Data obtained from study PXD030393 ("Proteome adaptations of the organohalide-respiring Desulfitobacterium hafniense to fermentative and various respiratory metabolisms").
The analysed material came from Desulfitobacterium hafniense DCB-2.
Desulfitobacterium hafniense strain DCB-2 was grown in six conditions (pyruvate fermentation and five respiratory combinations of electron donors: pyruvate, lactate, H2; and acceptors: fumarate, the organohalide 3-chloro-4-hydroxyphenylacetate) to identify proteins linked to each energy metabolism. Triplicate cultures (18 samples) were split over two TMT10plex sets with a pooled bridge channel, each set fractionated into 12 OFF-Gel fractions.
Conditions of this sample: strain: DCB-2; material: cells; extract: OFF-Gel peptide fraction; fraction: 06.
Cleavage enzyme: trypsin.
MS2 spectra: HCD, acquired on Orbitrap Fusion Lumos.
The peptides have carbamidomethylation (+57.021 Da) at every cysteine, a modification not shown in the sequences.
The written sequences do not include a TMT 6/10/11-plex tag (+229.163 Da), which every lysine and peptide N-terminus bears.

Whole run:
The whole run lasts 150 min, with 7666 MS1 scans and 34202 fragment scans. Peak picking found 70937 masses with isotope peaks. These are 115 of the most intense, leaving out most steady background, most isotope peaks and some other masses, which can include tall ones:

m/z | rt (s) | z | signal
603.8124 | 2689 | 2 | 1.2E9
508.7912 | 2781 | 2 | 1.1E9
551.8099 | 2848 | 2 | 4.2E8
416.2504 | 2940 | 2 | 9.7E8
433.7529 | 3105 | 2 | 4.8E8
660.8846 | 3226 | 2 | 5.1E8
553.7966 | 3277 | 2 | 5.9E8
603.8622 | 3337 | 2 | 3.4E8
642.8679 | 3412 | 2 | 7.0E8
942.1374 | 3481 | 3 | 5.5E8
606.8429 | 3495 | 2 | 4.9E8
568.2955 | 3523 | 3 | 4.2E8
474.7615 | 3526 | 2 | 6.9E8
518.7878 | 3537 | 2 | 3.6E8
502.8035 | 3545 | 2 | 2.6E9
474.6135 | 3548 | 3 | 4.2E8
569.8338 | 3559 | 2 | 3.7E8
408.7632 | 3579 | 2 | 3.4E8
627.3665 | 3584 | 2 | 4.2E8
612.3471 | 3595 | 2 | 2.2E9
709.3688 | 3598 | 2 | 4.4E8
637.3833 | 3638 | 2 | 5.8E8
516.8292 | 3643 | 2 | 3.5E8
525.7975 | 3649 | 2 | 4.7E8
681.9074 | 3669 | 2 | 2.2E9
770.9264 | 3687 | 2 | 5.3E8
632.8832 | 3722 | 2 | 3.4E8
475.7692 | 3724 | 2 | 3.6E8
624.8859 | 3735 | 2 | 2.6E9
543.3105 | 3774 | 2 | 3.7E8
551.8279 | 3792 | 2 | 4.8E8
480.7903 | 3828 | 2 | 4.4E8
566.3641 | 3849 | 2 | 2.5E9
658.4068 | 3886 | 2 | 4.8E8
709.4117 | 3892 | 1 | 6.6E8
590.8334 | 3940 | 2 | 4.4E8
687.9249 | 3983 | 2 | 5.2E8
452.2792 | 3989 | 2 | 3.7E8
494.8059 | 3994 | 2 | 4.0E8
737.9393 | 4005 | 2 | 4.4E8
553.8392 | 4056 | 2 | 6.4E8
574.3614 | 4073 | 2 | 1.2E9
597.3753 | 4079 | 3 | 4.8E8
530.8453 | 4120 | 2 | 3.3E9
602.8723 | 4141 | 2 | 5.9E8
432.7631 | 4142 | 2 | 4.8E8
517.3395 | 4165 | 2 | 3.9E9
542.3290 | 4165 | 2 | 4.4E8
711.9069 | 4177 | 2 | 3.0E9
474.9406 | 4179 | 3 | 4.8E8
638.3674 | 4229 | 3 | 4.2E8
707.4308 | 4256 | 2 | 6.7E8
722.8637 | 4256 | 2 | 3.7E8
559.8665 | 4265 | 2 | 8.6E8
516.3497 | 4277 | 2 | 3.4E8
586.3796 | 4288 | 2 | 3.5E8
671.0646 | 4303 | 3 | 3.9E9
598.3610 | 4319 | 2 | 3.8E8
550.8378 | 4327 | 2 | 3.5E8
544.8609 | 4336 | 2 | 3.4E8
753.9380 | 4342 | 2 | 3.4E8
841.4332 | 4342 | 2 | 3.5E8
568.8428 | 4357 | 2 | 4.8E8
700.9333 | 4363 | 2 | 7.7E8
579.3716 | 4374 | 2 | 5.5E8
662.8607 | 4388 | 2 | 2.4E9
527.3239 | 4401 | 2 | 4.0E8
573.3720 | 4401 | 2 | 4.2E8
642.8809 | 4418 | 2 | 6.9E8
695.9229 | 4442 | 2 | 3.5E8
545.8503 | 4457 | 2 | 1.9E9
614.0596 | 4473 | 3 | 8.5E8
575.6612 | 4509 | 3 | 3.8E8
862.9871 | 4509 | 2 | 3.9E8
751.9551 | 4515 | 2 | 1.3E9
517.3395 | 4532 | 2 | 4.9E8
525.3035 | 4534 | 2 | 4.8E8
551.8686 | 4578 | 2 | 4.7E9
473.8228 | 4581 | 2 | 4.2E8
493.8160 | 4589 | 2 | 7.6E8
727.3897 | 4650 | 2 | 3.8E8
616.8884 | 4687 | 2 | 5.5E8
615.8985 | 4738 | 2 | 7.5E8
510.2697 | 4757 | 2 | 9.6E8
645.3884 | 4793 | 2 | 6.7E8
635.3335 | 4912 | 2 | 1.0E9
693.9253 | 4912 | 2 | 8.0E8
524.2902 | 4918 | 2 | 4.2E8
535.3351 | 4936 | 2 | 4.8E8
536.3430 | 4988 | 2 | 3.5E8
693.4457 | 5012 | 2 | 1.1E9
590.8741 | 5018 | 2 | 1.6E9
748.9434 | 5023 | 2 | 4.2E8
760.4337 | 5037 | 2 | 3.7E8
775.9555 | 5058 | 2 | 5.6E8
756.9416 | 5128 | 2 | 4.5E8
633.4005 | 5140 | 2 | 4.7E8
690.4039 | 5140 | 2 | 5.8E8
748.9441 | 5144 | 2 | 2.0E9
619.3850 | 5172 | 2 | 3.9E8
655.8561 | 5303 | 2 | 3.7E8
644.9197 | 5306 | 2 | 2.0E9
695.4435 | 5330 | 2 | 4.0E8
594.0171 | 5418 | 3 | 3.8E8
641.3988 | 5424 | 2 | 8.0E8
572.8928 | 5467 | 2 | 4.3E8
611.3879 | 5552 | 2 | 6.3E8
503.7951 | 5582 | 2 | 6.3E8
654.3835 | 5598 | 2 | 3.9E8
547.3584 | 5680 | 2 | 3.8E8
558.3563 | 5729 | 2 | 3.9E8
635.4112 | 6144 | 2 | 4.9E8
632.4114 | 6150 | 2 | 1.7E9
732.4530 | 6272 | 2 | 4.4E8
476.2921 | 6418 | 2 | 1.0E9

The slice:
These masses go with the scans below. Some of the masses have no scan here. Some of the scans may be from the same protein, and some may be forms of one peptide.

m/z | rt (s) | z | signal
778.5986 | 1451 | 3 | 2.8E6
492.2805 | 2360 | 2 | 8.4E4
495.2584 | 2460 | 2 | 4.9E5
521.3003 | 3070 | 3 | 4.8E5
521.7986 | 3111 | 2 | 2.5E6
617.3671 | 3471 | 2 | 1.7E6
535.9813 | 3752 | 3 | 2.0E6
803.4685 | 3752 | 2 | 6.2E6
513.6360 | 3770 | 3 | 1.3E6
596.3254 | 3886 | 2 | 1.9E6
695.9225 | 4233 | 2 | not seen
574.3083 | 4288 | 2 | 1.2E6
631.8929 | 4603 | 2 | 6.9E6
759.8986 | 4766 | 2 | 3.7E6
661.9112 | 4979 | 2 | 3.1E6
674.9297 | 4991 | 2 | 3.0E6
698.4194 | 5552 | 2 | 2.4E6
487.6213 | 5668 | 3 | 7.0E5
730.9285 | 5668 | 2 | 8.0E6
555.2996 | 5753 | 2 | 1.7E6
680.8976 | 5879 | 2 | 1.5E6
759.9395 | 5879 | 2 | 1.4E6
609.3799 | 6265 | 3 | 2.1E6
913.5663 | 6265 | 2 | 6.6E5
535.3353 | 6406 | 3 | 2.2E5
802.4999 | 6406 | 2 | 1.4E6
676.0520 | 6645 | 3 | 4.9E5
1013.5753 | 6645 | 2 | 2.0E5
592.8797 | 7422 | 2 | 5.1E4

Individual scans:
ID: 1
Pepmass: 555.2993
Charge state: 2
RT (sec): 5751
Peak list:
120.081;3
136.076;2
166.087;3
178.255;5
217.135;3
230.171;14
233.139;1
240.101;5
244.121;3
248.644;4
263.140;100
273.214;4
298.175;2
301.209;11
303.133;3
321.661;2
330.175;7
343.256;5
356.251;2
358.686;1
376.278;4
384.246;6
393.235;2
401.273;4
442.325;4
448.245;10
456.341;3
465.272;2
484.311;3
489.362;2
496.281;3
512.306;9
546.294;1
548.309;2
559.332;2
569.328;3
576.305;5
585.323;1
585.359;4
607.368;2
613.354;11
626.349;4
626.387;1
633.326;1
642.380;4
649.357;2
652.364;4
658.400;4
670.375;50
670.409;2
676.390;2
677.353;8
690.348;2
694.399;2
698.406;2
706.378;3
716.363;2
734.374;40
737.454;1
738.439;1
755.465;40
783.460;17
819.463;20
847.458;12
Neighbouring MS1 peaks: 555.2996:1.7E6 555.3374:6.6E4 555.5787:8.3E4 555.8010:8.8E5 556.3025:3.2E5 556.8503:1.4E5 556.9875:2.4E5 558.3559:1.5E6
ID: AM[+15.9949]QTGLPF
Est. probability: 0.99
Assignments: 120.081 is immonium F; 166.087 is y1; 230.171 is whole tag; 263.140 is y2; 273.214 is a1; 301.209 is b1; 384.246 is b2-CH4SO; 448.245 is b2; 512.306 is b3-CH4SO; 546.294 is precursor-H2O²⁺; 548.309 is a3; 576.305 is b3; 613.354 is b4-CH4SO; 649.357 is a4; 670.375 is b5-CH4SO; 677.353 is b4; 706.378 is a5; 716.363 is b5-H2O; 734.374 is b5; 783.460 is b6-CH4SO; 819.463 is a6; 847.458 is b6

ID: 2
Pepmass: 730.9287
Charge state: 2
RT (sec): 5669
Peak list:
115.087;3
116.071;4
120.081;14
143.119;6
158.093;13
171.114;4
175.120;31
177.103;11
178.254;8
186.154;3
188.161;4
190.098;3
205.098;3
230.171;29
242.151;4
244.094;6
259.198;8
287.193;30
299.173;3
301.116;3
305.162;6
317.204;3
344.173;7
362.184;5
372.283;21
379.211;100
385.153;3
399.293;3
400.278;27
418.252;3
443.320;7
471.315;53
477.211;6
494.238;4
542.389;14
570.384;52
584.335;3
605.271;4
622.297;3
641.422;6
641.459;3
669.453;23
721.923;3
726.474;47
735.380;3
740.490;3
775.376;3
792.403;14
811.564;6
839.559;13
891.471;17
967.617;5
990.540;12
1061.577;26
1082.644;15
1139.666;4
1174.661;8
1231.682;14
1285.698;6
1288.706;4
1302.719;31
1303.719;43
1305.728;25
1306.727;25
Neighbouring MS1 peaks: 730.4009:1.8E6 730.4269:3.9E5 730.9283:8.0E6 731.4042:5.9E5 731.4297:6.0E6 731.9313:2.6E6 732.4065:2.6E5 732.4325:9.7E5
ID: GIAVVGIQDGFR
Est. probability: 0.99
Assignments: 120.081 is immonium F; 143.119 is AV-CO internal; 158.093 is y1-NH3; 171.114 is AV internal; 175.120 is y1; 177.103 is GF-CO internal; 205.098 is GF internal; 230.171 is whole tag; 242.151 is IQ internal; 244.094 is QD internal; 259.198 is a1; 287.193 is b1; 299.173 is GIQ internal; 301.116 is QDG internal; 305.162 is y2-NH3; 362.184 is y3-NH3; 372.283 is a2; 379.211 is y3; 400.278 is b2; 443.320 is a3; 471.315 is b3; 477.211 is y4-NH3; 494.238 is y4; 542.389 is a4; 570.384 is b4; 605.271 is y5-NH3; 622.297 is y5; 641.459 is a5; 669.453 is b5; 721.923 is precursor-H2O²⁺; 726.474 is b6; 735.380 is y6; 775.376 is y7-NH3; 792.403 is y7; 811.564 is a7; 839.559 is b7; 891.471 is y8; 967.617 is b8; 990.540 is y9; 1061.577 is y10; 1082.644 is b9; 1139.666 is b10; 1174.661 is y11

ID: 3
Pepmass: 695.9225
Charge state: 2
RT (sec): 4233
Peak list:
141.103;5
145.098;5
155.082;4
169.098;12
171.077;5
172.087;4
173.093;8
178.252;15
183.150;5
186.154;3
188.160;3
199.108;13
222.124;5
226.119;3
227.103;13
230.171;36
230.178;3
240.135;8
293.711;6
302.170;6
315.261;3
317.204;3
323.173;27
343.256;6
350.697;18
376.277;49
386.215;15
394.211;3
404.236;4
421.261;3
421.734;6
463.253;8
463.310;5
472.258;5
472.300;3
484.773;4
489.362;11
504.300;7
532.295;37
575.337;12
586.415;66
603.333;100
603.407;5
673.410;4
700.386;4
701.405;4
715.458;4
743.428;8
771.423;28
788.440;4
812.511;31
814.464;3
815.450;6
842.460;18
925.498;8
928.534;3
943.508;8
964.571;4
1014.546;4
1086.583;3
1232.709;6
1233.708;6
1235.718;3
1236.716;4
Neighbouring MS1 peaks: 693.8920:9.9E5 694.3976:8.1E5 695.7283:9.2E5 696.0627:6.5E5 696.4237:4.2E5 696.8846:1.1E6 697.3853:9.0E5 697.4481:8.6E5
ID: LETQNISK
Est. probability: 0.80
Assignments: 230.171 is whole tag; 315.261 is a1; 343.256 is b1; 376.277 is y1; 463.310 is y2; 472.300 is b2; 673.410 is y4-NH3; 701.405 is b4; 815.450 is b5; 928.534 is b6

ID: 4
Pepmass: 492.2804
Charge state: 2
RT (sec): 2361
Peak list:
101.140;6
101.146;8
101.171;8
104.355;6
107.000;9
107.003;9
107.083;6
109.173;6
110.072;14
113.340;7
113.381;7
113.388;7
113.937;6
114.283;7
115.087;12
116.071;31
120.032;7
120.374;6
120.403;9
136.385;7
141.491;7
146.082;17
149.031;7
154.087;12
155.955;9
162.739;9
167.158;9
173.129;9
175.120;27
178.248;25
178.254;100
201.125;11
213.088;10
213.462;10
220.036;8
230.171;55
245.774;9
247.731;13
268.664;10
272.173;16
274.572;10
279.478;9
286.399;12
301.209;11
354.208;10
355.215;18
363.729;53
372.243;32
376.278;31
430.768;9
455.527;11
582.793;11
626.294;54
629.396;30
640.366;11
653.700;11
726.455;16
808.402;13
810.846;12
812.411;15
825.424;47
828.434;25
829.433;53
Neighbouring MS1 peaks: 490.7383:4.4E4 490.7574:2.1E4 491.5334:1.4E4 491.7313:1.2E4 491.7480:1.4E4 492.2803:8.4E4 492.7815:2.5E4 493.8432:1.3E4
ID: unknown

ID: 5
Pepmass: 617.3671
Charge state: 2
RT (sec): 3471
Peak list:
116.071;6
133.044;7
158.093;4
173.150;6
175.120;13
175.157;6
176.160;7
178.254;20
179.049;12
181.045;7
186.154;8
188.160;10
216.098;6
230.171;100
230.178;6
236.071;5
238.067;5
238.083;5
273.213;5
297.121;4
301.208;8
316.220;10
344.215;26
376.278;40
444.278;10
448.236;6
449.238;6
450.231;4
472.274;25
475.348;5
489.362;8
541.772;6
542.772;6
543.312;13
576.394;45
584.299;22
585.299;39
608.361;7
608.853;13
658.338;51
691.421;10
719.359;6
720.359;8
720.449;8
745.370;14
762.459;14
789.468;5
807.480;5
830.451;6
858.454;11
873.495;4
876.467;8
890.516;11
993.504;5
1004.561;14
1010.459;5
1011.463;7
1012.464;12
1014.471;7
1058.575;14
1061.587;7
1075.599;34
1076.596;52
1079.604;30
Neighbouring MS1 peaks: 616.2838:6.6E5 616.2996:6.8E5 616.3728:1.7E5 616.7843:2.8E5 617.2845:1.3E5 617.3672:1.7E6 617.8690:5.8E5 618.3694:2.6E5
ID: NQADSLK
Est. probability: 0.99
Assignments: 230.171 is whole tag; 316.220 is a1; 344.215 is b1; 376.278 is y1; 444.278 is a2; 472.274 is b2; 489.362 is y2; 543.312 is b3; 576.394 is y3; 608.361 is precursor-H2O²⁺; 608.853 is precursor-NH3²⁺; 658.338 is b4; 691.421 is y4; 745.370 is b5; 762.459 is y5; 858.454 is b6; 873.495 is y6-NH3; 890.516 is y6

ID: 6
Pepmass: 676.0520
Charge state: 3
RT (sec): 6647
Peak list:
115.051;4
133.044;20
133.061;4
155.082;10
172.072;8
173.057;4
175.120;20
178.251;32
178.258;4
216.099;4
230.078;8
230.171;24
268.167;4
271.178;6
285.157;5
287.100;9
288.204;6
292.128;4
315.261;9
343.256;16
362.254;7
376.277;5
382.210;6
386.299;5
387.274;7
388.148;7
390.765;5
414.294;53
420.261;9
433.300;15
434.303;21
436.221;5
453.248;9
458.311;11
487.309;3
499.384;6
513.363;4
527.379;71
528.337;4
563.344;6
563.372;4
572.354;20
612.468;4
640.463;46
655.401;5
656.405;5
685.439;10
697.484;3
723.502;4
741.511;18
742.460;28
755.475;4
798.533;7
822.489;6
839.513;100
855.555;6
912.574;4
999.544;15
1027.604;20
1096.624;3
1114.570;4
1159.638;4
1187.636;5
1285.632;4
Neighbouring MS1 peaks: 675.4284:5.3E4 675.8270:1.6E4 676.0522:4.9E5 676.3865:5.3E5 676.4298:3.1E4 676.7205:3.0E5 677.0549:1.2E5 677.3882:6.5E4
ID: LAILTGGGDCPGLNAVIR
Est. probability: 0.99
Assignments: 115.051 is GG internal; 133.044 is immonium C(cam); 155.082 is PG internal; 172.072 is GGG internal; 173.057 is GD internal; 175.120 is y1; 216.099 is TGG internal; 230.078 is GGD internal; 230.171 is whole tag; 268.167 is PGL internal; 271.178 is y2-NH3; 285.157 is GLN internal; 287.100 is GGGD internal; 288.204 is y2; 315.261 is a1; 343.256 is b1; 382.210 is PGLN internal; 386.299 is a2; 387.274 is y3; 414.294 is b2; 420.261 is y8²⁺; 453.248 is PGLNA internal; 458.311 is y4; 499.384 is a3; 527.379 is b3; 572.354 is y5; 612.468 is a4; 640.463 is b4; 685.439 is y6; 723.502 is b5-H2O; 741.511 is b5; 742.460 is y7; 798.533 is b6; 822.489 is y8-NH3; 839.513 is y8; 855.555 is b7; 912.574 is b8; 999.544 is y9; 1027.604 is b9; 1114.570 is y10; 1159.638 is a10; 1187.636 is b10; 1285.632 is y13

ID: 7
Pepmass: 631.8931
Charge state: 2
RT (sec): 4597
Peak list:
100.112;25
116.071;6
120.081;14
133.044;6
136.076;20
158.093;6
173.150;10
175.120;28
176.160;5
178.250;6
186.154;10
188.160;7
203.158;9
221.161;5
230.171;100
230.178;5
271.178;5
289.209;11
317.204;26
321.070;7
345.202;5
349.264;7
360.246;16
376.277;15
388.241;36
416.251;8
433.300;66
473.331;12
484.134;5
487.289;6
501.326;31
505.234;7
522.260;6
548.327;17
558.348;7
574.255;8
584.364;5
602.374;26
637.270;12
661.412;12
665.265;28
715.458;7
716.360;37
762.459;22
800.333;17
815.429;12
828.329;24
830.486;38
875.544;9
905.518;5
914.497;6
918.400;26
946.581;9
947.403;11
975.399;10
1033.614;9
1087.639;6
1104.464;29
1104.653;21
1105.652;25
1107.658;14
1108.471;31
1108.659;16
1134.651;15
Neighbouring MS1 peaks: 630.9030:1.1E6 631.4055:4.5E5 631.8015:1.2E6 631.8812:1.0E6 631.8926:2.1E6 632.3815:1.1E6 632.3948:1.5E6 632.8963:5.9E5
ID: SALTLDGK
Est. probability: 0.99
Assignments: 230.171 is whole tag; 289.209 is a1; 317.204 is b1; 360.246 is a2; 376.277 is y1; 388.241 is b2; 433.300 is y2; 473.331 is a3; 501.326 is b3; 548.327 is y3; 584.364 is b4-H2O; 602.374 is b4; 661.412 is y4; 715.458 is b5; 762.459 is y5; 830.486 is b6; 875.544 is y6; 946.581 is y7

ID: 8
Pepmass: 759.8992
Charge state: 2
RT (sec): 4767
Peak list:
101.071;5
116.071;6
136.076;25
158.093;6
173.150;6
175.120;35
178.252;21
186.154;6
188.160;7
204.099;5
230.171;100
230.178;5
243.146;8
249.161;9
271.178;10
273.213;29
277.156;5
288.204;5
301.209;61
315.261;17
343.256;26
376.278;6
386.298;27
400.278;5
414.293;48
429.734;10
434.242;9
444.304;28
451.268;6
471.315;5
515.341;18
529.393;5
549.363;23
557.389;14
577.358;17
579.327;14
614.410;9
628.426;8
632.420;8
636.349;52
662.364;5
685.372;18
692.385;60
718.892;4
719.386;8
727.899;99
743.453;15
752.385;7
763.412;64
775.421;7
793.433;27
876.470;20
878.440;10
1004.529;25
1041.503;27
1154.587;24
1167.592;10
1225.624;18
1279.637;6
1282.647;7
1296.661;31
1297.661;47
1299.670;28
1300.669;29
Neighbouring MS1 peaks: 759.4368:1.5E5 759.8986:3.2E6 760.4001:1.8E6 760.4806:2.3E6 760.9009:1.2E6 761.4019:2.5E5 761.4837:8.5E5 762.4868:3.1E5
ID: AIYDTM[+15.9949]QYIR
Est. probability: 0.99
Assignments: 101.071 is immonium Q; 136.076 is immonium Y; 158.093 is y1-NH3; 175.120 is y1; 230.171 is whole tag; 271.178 is y2-NH3; 273.213 is a1; 288.204 is y2; 301.209 is b1; 386.298 is a2; 414.293 is b2; 434.242 is y3-NH3; 451.268 is y3; 549.363 is a3; 577.358 is b3; 579.327 is y4; 662.364 is y5-CH4SO; 692.385 is b4; 727.899 is precursor-CH4SO²⁺; 763.412 is y6-CH4SO; 775.421 is b5-H2O; 793.433 is b5; 876.470 is b6-CH4SO; 878.440 is y7-CH4SO; 1004.529 is b7-CH4SO; 1041.503 is y8-CH4SO; 1154.587 is y9-CH4SO; 1167.592 is b8-CH4SO

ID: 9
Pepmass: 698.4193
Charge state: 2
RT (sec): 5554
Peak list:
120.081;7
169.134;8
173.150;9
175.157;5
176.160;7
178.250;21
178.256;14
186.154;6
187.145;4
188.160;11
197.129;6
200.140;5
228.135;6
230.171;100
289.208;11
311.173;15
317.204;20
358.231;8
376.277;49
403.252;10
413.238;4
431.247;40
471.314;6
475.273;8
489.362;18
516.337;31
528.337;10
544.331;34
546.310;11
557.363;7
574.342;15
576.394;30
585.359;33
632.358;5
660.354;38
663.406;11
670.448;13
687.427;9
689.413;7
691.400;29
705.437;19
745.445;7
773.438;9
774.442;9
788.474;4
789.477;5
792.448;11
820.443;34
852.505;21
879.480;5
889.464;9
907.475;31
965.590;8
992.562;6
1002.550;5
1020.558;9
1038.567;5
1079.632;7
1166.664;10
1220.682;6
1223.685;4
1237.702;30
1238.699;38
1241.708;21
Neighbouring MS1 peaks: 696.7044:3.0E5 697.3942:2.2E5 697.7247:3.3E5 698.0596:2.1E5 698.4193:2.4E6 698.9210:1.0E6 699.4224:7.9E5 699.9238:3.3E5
ID: SNLFESIK
Est. probability: 0.99
Assignments: 120.081 is immonium F; 200.140 is NL-CO internal; 228.135 is NL internal; 230.171 is whole tag; 289.208 is a1; 317.204 is b1; 376.277 is y1; 403.252 is a2; 413.238 is b2-H2O; 431.247 is b2; 489.362 is y2; 516.337 is a3; 544.331 is b3; 576.394 is y3; 663.406 is a4; 687.427 is y4-H2O; 689.413 is precursor-H2O²⁺; 691.400 is b4; 705.437 is y4; 792.448 is a5; 820.443 is b5; 852.505 is y5; 879.480 is a6; 889.464 is b6-H2O; 907.475 is b6; 965.590 is y6; 992.562 is a7; 1002.550 is b7-H2O; 1020.558 is b7; 1079.632 is y7

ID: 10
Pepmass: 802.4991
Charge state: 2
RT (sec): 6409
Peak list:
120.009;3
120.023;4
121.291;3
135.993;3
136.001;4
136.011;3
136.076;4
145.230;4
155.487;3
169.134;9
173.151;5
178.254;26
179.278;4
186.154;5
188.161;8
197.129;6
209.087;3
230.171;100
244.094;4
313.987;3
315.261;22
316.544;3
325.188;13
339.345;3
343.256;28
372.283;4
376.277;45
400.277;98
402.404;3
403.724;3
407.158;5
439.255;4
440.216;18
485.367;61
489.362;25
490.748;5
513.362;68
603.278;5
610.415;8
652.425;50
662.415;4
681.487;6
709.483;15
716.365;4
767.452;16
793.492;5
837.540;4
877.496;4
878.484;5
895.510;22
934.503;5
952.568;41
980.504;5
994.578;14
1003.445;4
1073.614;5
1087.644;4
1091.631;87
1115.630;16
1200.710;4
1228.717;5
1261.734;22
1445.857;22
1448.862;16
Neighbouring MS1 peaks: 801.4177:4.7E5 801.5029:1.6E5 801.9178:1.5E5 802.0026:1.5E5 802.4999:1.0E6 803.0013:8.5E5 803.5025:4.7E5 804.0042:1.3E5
ID: LGLPVQDYLK
Est. probability: 0.99
Assignments: 136.076 is immonium Y; 169.134 is PV-CO internal; 197.129 is PV internal; 230.171 is whole tag; 244.094 is QD internal; 315.261 is a1; 325.188 is PVQ internal; 343.256 is b1; 372.283 is a2; 376.277 is y1; 400.277 is b2; 407.158 is QDY internal; 439.255 is y5-H2O²⁺; 440.216 is PVQD internal; 485.367 is a3; 489.362 is y2; 513.362 is b3; 603.278 is PVQDY internal; 610.415 is b4; 652.425 is y3; 681.487 is a5; 709.483 is b5; 716.365 is PVQDYL internal; 767.452 is y4; 793.492 is precursor-H2O²⁺; 837.540 is b6; 877.496 is y5-H2O; 878.484 is y5-NH3; 895.510 is y5; 952.568 is b7; 994.578 is y6; 1073.614 is y7-H2O; 1087.644 is a8; 1091.631 is y7; 1115.630 is b8; 1228.717 is b9; 1261.734 is y9

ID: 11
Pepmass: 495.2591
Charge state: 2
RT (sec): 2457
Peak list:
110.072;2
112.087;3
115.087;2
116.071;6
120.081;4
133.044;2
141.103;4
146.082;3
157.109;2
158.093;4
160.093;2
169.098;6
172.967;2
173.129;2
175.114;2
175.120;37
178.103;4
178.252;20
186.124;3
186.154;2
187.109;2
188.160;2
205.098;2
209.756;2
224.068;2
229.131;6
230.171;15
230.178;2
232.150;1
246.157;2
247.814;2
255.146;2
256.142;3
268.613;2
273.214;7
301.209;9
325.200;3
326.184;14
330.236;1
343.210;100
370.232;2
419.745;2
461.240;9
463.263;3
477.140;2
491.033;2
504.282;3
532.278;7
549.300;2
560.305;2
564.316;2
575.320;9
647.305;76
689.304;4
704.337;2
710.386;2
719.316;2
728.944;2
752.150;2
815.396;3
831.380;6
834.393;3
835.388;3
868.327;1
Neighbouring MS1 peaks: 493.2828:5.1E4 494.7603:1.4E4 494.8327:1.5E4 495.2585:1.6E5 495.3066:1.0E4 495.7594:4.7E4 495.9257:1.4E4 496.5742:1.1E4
ID: ACADPAR
Est. probability: 0.99
Assignments: 112.087 is immonium R-NH3; 133.044 is immonium C(cam); 141.103 is PA-CO internal; 157.109 is y1-H2O; 158.093 is y1-NH3; 169.098 is PA internal; 175.120 is y1; 229.131 is y2-NH3; 230.171 is whole tag; 246.157 is y2; 273.214 is a1; 301.209 is b1; 325.200 is y3-H2O; 326.184 is y3-NH3; 343.210 is y3; 461.240 is b2; 504.282 is a3; 532.278 is b3; 647.305 is b4; 689.304 is y6; 815.396 is b6

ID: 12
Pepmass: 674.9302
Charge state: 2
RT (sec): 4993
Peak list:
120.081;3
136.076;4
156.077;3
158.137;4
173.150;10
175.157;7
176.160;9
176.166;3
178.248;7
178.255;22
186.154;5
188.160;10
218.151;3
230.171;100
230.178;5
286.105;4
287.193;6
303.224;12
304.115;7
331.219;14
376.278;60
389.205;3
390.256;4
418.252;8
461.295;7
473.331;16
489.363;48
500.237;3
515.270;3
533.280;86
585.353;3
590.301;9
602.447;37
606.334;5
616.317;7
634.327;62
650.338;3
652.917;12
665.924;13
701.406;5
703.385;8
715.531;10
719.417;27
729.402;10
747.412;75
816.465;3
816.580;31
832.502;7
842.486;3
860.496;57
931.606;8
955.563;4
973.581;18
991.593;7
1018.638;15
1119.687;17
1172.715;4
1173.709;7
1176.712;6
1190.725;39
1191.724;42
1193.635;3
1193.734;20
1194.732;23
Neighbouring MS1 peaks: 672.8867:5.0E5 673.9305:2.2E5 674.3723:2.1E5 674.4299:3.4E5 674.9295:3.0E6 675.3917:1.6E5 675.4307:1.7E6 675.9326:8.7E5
ID: TSDTIILK
Est. probability: 0.99
Assignments: 230.171 is whole tag; 286.105 is SDT-H2O internal; 303.224 is a1; 304.115 is SDT internal; 331.219 is b1; 376.278 is y1; 390.256 is a2; 418.252 is b2; 489.363 is y2; 515.270 is b3-H2O; 533.280 is b3; 602.447 is y3; 606.334 is a4; 616.317 is b4-H2O; 634.327 is b4; 665.924 is precursor-H2O²⁺; 715.531 is y4; 719.417 is a5; 729.402 is b5-H2O; 747.412 is b5; 816.580 is y5; 832.502 is a6; 842.486 is b6-H2O; 860.496 is b6; 931.606 is y6; 955.563 is b7-H2O; 973.581 is b7; 1018.638 is y7

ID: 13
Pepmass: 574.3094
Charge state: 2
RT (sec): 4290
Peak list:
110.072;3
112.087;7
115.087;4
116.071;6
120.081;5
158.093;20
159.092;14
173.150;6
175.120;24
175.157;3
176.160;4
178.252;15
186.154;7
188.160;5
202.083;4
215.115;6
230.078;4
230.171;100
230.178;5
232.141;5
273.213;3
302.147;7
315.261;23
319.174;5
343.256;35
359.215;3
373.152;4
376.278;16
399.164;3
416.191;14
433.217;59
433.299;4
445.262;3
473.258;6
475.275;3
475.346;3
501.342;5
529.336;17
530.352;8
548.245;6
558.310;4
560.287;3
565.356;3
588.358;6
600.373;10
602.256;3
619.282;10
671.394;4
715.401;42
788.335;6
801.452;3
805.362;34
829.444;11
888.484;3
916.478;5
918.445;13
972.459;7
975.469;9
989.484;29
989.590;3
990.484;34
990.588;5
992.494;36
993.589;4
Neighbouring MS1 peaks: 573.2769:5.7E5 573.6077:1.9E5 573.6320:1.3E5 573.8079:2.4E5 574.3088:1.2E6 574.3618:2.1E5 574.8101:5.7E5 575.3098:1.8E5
ID: LWADNSGR
Est. probability: 0.99
Assignments: 112.087 is immonium R-NH3; 158.093 is y1-NH3; 159.092 is immonium W; 175.120 is y1; 202.083 is NS internal; 215.115 is y2-NH3; 230.078 is DN internal; 230.171 is whole tag; 232.141 is y2; 302.147 is y3-NH3; 315.261 is a1; 319.174 is y3; 343.256 is b1; 373.152 is WAD internal; 416.191 is y4-NH3; 433.217 is y4; 501.342 is a2; 529.336 is b2; 548.245 is y5; 600.373 is b3; 602.256 is y6-NH3; 619.282 is y6; 715.401 is b4; 788.335 is y7-NH3; 801.452 is a5; 805.362 is y7; 829.444 is b5; 888.484 is a6; 916.478 is b6

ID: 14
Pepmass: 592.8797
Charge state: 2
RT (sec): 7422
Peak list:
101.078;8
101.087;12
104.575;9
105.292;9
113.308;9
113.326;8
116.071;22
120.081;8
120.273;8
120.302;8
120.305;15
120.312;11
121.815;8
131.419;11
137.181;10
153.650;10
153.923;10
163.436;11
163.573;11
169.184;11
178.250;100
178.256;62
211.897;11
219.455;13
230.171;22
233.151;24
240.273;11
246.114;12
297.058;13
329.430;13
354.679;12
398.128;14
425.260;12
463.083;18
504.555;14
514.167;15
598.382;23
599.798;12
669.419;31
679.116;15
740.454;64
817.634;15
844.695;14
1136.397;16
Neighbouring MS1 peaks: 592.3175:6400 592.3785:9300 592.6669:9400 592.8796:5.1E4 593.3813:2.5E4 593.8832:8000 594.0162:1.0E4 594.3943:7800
ID: SPLAAAVLTL
Est. probability: 0.60
Assignments: 230.171 is whole tag; 233.151 is y2; 598.382 is b4; 669.419 is b5; 740.454 is b6

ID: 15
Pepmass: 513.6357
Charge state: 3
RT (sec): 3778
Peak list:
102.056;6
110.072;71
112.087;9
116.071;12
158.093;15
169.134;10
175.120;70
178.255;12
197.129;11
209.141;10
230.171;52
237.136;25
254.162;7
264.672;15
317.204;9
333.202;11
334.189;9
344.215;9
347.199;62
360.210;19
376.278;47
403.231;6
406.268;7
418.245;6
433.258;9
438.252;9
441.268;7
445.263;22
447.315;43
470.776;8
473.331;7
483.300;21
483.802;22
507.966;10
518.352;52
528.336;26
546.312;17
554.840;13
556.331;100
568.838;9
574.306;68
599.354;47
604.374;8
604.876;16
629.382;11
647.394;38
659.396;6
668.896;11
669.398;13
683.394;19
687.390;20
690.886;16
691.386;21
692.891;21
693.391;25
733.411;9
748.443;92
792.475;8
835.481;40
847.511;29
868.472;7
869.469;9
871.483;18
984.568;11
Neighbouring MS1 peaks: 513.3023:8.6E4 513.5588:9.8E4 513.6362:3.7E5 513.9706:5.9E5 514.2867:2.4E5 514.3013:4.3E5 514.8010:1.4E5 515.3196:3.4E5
ID: SQEIPRPVVER
Est. probability: 0.99
Assignments: 102.056 is immonium E; 112.087 is immonium R-NH3; 158.093 is y1-NH3; 175.120 is y1; 230.171 is whole tag; 317.204 is b1; 403.231 is y3; 418.245 is y7-NH3²⁺; 445.263 is b2; 470.776 is b6²⁺; 483.300 is y8²⁺; 483.802 is y8²⁺+i; 546.312 is a3; 568.838 is b8²⁺; 574.306 is b3; 599.354 is y5; 659.396 is a4; 687.390 is b4; 835.481 is y7-NH3

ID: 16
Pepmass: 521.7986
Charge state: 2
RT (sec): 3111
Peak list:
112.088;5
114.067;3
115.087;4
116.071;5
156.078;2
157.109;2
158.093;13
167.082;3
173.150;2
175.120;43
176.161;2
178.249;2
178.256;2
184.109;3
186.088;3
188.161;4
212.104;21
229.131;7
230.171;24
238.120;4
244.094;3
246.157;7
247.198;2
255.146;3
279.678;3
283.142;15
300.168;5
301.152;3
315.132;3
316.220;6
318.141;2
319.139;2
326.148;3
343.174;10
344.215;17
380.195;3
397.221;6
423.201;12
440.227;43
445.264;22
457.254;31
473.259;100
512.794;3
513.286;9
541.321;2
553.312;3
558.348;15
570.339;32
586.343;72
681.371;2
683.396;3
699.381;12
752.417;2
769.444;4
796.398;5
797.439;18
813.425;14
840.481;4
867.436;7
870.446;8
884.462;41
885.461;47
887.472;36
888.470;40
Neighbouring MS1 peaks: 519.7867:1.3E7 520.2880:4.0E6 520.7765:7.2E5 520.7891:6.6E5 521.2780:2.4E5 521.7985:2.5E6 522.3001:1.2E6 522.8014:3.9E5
ID: NEIPNAR
Est. probability: 0.99
Assignments: 112.088 is immonium R-NH3; 157.109 is y1-H2O; 158.093 is y1-NH3; 175.120 is y1; 184.109 is PN-CO internal; 186.088 is NA internal; 212.104 is PN internal; 229.131 is y4²⁺; 230.171 is whole tag; 246.157 is y2; 283.142 is PNA internal; 316.220 is a1; 343.174 is y3-NH3; 344.215 is b1; 440.227 is y4-NH3; 445.264 is a2; 457.254 is y4; 473.259 is b2; 512.794 is precursor-H2O²⁺; 513.286 is precursor-NH3²⁺; 553.312 is y5-NH3; 558.348 is a3; 570.339 is y5; 586.343 is b3; 681.371 is y6-H2O; 683.396 is b4; 699.381 is y6; 769.444 is a5; 797.439 is b5

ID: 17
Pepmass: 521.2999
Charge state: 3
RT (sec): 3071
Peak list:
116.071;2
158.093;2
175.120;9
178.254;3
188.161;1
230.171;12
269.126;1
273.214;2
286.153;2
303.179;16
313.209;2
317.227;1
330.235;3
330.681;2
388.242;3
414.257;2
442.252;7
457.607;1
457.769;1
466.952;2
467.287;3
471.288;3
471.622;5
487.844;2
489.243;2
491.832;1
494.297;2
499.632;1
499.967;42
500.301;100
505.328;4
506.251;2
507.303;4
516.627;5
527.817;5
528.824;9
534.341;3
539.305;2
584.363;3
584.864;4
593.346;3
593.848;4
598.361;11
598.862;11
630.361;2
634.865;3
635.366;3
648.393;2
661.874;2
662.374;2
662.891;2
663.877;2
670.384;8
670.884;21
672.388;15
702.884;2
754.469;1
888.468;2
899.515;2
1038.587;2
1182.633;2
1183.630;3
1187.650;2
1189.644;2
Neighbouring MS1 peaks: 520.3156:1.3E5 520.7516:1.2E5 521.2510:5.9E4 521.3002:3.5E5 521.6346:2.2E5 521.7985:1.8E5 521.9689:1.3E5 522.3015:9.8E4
ID: M[+15.9949]EPIKGEQR
Est. probability: 0.90
Assignments: 158.093 is y1-NH3; 175.120 is y1; 230.171 is whole tag; 286.153 is y2-NH3; 303.179 is y2; 442.252 is b2-CH4SO; 471.288 is y6-H2O²⁺; 489.243 is y4; 499.967 is precursor-CH4SO³⁺; 506.251 is b2; 528.824 is y7²⁺; 539.305 is b3-CH4SO; 593.346 is y8²⁺; 630.361 is b7²⁺

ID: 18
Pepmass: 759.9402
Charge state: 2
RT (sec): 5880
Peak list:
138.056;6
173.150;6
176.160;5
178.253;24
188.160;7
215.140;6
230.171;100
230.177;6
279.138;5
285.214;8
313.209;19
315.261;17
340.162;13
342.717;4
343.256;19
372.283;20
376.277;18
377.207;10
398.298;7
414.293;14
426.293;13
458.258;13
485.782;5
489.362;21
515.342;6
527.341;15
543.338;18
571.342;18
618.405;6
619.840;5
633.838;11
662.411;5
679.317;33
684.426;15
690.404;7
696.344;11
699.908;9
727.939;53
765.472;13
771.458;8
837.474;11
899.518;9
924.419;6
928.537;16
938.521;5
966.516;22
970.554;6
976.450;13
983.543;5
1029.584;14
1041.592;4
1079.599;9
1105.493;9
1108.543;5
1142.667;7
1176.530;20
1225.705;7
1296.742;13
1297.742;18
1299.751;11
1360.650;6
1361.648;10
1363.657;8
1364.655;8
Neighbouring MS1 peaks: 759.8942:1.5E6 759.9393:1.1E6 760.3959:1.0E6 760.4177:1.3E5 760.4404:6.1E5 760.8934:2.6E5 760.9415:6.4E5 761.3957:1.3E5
ID: M[+15.9949]ITYFELK
Est. probability: 0.90
Assignments: 230.171 is whole tag; 376.277 is y1; 377.207 is b1; 426.293 is b2-CH4SO; 489.362 is y2; 527.341 is b3-CH4SO; 618.405 is y3; 690.404 is b4-CH4SO; 727.939 is precursor-CH4SO²⁺; 765.472 is y4; 837.474 is b5-CH4SO; 928.537 is y5; 966.516 is b6-CH4SO; 1029.584 is y6; 1079.599 is b7-CH4SO; 1142.667 is y7

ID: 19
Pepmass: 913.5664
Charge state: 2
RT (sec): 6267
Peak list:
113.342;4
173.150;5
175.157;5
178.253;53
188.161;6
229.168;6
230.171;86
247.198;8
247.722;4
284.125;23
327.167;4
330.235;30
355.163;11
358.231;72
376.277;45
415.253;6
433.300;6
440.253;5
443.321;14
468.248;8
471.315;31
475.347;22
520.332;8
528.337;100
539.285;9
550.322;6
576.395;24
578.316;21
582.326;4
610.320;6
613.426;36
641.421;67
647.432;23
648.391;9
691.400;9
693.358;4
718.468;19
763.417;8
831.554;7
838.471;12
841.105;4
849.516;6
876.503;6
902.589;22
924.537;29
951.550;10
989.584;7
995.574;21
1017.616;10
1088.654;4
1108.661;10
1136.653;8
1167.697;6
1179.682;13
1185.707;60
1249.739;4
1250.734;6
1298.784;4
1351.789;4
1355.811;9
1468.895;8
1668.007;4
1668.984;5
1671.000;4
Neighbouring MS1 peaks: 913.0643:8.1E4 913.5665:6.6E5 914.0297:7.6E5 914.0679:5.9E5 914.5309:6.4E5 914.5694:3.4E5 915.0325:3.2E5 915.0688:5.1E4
ID: QLGLPADALAATVK
Est. probability: 0.99
Assignments: 230.171 is whole tag; 284.125 is PAD internal; 330.235 is a1; 355.163 is PADA internal; 358.231 is b1; 376.277 is y1; 443.321 is a2; 468.248 is PADAL internal; 471.315 is b2; 475.347 is y2; 528.337 is b3; 539.285 is PADALA internal; 576.395 is y3; 613.426 is a4; 641.421 is b4; 647.432 is y4; 718.468 is y5; 831.554 is y6; 902.589 is y7; 924.537 is b7; 995.574 is b8; 1017.616 is y8; 1088.654 is y9; 1108.661 is b9; 1167.697 is y10-H2O; 1185.707 is y10; 1250.734 is b11; 1298.784 is y11; 1351.789 is b12; 1355.811 is y12; 1468.895 is y13
Probable second peptide in the scan: QGYIFLLDQSGK (2+), giving 415.253 is b2; 433.300 is y2; 520.332 is y3; 578.316 is b3; 648.391 is y4; 691.400 is b4; 763.417 is y5; 838.471 is b5; 876.503 is y6; 951.550 is b6; 989.584 is y7; 1136.653 is y8; 1249.739 is y9

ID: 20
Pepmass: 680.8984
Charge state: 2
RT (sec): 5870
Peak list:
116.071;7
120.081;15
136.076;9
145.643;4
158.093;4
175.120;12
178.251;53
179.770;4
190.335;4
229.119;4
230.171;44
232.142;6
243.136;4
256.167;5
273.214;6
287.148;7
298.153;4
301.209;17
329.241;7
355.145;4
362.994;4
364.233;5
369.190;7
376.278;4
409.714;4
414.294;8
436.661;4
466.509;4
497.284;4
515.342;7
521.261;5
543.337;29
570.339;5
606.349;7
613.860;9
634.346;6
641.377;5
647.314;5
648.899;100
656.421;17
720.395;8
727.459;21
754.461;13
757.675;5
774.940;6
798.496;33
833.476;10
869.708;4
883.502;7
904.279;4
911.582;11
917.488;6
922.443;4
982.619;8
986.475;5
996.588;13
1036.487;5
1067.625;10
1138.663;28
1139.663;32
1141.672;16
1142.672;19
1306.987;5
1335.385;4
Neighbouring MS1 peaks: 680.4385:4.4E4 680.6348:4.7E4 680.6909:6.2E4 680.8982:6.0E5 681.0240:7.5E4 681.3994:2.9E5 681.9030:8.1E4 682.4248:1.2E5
ID: ALELAALAM[+15.9949]GR
Est. probability: 0.99
Assignments: 158.093 is y1-NH3; 175.120 is y1; 230.171 is whole tag; 232.142 is y2; 256.167 is LAA internal; 273.214 is a1; 301.209 is b1; 414.294 is b2; 515.342 is a3; 543.337 is b3; 570.339 is y6-CH4SO; 641.377 is y7-CH4SO; 648.899 is precursor-CH4SO²⁺; 656.421 is b4; 727.459 is b5; 754.461 is y8-CH4SO; 798.496 is b6; 883.502 is y9-CH4SO; 911.582 is b7; 982.619 is b8; 996.588 is y10-CH4SO

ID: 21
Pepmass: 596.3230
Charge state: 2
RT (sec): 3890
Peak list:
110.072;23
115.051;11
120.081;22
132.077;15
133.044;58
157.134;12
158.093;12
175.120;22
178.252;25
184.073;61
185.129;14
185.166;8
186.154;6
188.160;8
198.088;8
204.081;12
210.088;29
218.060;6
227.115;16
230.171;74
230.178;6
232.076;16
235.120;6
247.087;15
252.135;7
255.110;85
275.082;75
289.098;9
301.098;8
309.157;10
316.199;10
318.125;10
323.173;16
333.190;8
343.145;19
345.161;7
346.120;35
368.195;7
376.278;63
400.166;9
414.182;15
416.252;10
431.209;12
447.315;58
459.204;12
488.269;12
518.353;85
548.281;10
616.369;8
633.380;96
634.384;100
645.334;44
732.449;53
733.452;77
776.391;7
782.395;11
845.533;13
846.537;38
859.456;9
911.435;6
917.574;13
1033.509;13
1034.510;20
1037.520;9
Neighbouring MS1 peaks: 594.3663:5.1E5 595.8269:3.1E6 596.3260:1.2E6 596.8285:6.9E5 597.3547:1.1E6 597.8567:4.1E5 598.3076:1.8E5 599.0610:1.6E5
ID: WVTNEASR
Est. probability: 0.90
Assignments: 158.093 is y1-NH3; 175.120 is y1; 230.171 is whole tag; 333.190 is y3; 416.252 is b1; 616.369 is b3; 776.391 is y7; 859.456 is b5

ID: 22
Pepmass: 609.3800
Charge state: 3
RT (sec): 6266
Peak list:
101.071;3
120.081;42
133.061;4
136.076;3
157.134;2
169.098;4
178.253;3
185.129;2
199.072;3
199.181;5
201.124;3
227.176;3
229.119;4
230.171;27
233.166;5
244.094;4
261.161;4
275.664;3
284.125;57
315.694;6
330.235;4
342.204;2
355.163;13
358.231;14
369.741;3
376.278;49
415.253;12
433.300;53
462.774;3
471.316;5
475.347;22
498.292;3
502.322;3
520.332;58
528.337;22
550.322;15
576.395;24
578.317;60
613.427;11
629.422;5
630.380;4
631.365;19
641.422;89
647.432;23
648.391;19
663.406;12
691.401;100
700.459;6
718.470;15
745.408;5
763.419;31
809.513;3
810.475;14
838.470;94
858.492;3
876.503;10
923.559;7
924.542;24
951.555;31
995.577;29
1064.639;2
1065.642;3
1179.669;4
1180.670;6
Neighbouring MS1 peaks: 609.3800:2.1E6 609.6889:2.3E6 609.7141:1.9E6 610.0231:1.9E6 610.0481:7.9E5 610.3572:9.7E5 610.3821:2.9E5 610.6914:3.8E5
Same neutral mass as scan 19, at another charge and at about the same time. The peaks in common include scan 19's b4, b7, b8, y1, y2, y3, y4 and y5.
ID: QLGLPADALAATVK
Est. probability: 0.99
Assignments: 101.071 is immonium Q; 230.171 is whole tag; 284.125 is PAD internal; 330.235 is a1; 355.163 is PADA internal; 358.231 is b1; 376.278 is y1; 471.316 is b2; 475.347 is y2; 528.337 is b3; 576.395 is y3; 613.427 is a4; 629.422 is y4-H2O; 641.422 is b4; 647.432 is y4; 700.459 is y5-H2O; 718.470 is y5; 809.513 is b6; 924.542 is b7; 995.577 is b8
Probable second peptide in the scan: QGYIFLLDQSGK (3+), giving 415.253 is b2; 433.300 is y2; 520.332 is y3; 578.317 is b3; 648.391 is y4; 691.401 is b4; 763.419 is y5; 838.470 is b5; 876.503 is y6; 951.555 is b6; 1064.639 is b7; 1179.669 is b8

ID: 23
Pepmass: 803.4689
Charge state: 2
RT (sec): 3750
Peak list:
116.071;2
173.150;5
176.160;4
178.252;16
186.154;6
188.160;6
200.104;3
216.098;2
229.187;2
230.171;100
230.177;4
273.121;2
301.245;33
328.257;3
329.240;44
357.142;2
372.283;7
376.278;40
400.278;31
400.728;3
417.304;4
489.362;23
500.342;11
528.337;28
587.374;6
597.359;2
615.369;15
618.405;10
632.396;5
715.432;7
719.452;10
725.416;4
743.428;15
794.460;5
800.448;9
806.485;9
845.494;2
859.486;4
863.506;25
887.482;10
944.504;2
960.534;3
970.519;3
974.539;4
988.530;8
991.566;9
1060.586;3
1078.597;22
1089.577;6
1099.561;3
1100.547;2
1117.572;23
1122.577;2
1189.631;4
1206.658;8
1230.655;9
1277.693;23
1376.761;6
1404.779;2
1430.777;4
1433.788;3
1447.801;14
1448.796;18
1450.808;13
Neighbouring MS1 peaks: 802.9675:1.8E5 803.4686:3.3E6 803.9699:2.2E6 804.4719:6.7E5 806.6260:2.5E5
ID: VAQSQGSTEIK
Est. probability: 0.99
Assignments: 200.104 is AQ internal; 216.098 is QS internal; 230.171 is whole tag; 273.121 is SQG internal; 301.245 is a1; 329.240 is b1; 372.283 is a2; 376.278 is y1; 400.278 is b2; 489.362 is y2; 500.342 is a3; 528.337 is b3; 587.374 is a4; 597.359 is b4-H2O; 615.369 is b4; 618.405 is y3; 715.432 is a5; 719.452 is y4; 725.416 is b5-H2O; 743.428 is b5; 794.460 is precursor-H2O²⁺; 800.448 is b6; 806.485 is y5; 845.494 is y6-H2O; 859.486 is a7; 863.506 is y6; 887.482 is b7; 960.534 is a8; 970.519 is b8-H2O; 974.539 is y7-NH3; 988.530 is b8; 991.566 is y7; 1060.586 is y8-H2O; 1078.597 is y8; 1089.577 is a9; 1099.561 is b9-H2O; 1100.547 is b9-NH3; 1117.572 is b9; 1189.631 is y9-NH3; 1206.658 is y9; 1230.655 is b10; 1277.693 is y10

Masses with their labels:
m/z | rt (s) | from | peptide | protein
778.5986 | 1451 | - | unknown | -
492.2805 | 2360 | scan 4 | unknown | -
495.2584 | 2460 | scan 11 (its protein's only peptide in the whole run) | ACADPAR | rpe (rests on one peptide)
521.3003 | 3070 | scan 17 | M[+15.9949]EPIKGEQR | pfkA
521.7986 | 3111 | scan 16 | NEIPNAR | Flagellar protein FlaG protein (B8FTS7)
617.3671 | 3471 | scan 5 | NQADSLK | DUF401 family protein (B8FYK4)
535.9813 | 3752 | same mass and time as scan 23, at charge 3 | VAQSQGSTEIK | nuoN
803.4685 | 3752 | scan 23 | VAQSQGSTEIK | nuoN
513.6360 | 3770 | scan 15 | SQEIPRPVVER | Flagellar protein FlaG protein (B8FTS7)
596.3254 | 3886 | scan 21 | WVTNEASR | Riboflavin biosynthesis protein RibD (B8FXB3)
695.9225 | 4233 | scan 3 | LETQNISK (uncertain) | ABC transporter related (B8FX56), if the peptide is right
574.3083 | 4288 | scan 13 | LWADNSGR | Fumarate reductase/succinate dehydrogenase flavoprotein domain protein (B8FZT9)
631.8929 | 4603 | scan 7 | SALTLDGK | Riboflavin biosynthesis protein RibD (B8FXB3)
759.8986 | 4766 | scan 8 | AIYDTM[+15.9949]QYIR | clpP2
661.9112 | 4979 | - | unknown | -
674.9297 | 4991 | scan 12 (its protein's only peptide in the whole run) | TSDTIILK | Uncharacterized protein (B8FV17) (rests on one peptide)
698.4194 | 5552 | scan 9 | SNLFESIK | ATPase AAA-type core domain-containing protein (B8FXS6)
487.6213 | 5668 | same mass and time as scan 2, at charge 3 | GIAVVGIQDGFR | pfkA
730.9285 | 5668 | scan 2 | GIAVVGIQDGFR | pfkA
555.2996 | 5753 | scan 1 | AM[+15.9949]QTGLPF | Riboflavin biosynthesis protein RibD (B8FXB3)
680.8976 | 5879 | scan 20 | ALELAALAM[+15.9949]GR | Riboflavin biosynthesis protein RibD (B8FXB3)
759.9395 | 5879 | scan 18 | M[+15.9949]ITYFELK | ATPase AAA-type core domain-containing protein (B8FXS6)
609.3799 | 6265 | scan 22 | QLGLPADALAATVK | Fumarate reductase/succinate dehydrogenase flavoprotein domain protein (B8FZT9)
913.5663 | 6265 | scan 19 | QLGLPADALAATVK | Fumarate reductase/succinate dehydrogenase flavoprotein domain protein (B8FZT9)
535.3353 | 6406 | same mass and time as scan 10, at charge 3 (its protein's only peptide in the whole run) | LGLPVQDYLK | Cobalt transport protein (B8FP29) (rests on one peptide)
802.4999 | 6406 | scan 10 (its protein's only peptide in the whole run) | LGLPVQDYLK | Cobalt transport protein (B8FP29) (rests on one peptide)
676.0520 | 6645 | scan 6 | LAILTGGGDCPGLNAVIR | pfkA
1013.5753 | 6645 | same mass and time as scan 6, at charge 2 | LAILTGGGDCPGLNAVIR | pfkA
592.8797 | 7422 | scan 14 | SPLAAAVLTL (uncertain) | nuoN, if the peptide is right

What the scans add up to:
- Scans 1, 7, 20 and 21: 4 peptides of Riboflavin biosynthesis protein RibD (Dhaf_2808, B8FXB3). These scans cover residues 11-21, 142-149, 154-161 and 171-178 of its 365 residues.
- Scans 2, 6 and 17: 3 peptides of ATP-dependent 6-phosphofructokinase (pfkA, B8FUE2). These scans cover residues 1-9, 18-35 and 45-56 of its 373 residues.
- Scans 9 and 18: 2 peptides of ATPase AAA-type core domain-containing protein (Dhaf_4680, B8FXS6). These scans cover residues 1-8 and 72-79 of its 458 residues.
- Scans 13, 19 and 22: 2 peptides of Fumarate reductase/succinate dehydrogenase flavoprotein domain protein (Dhaf_1103, B8FZT9). These scans cover residues 164-171 and 475-488 of its 598 residues.
- Scans 15 and 16: 2 peptides of Flagellar protein FlaG protein (Dhaf_4161, B8FTS7). These scans cover residues 29-39 and 41-47 of its 125 residues.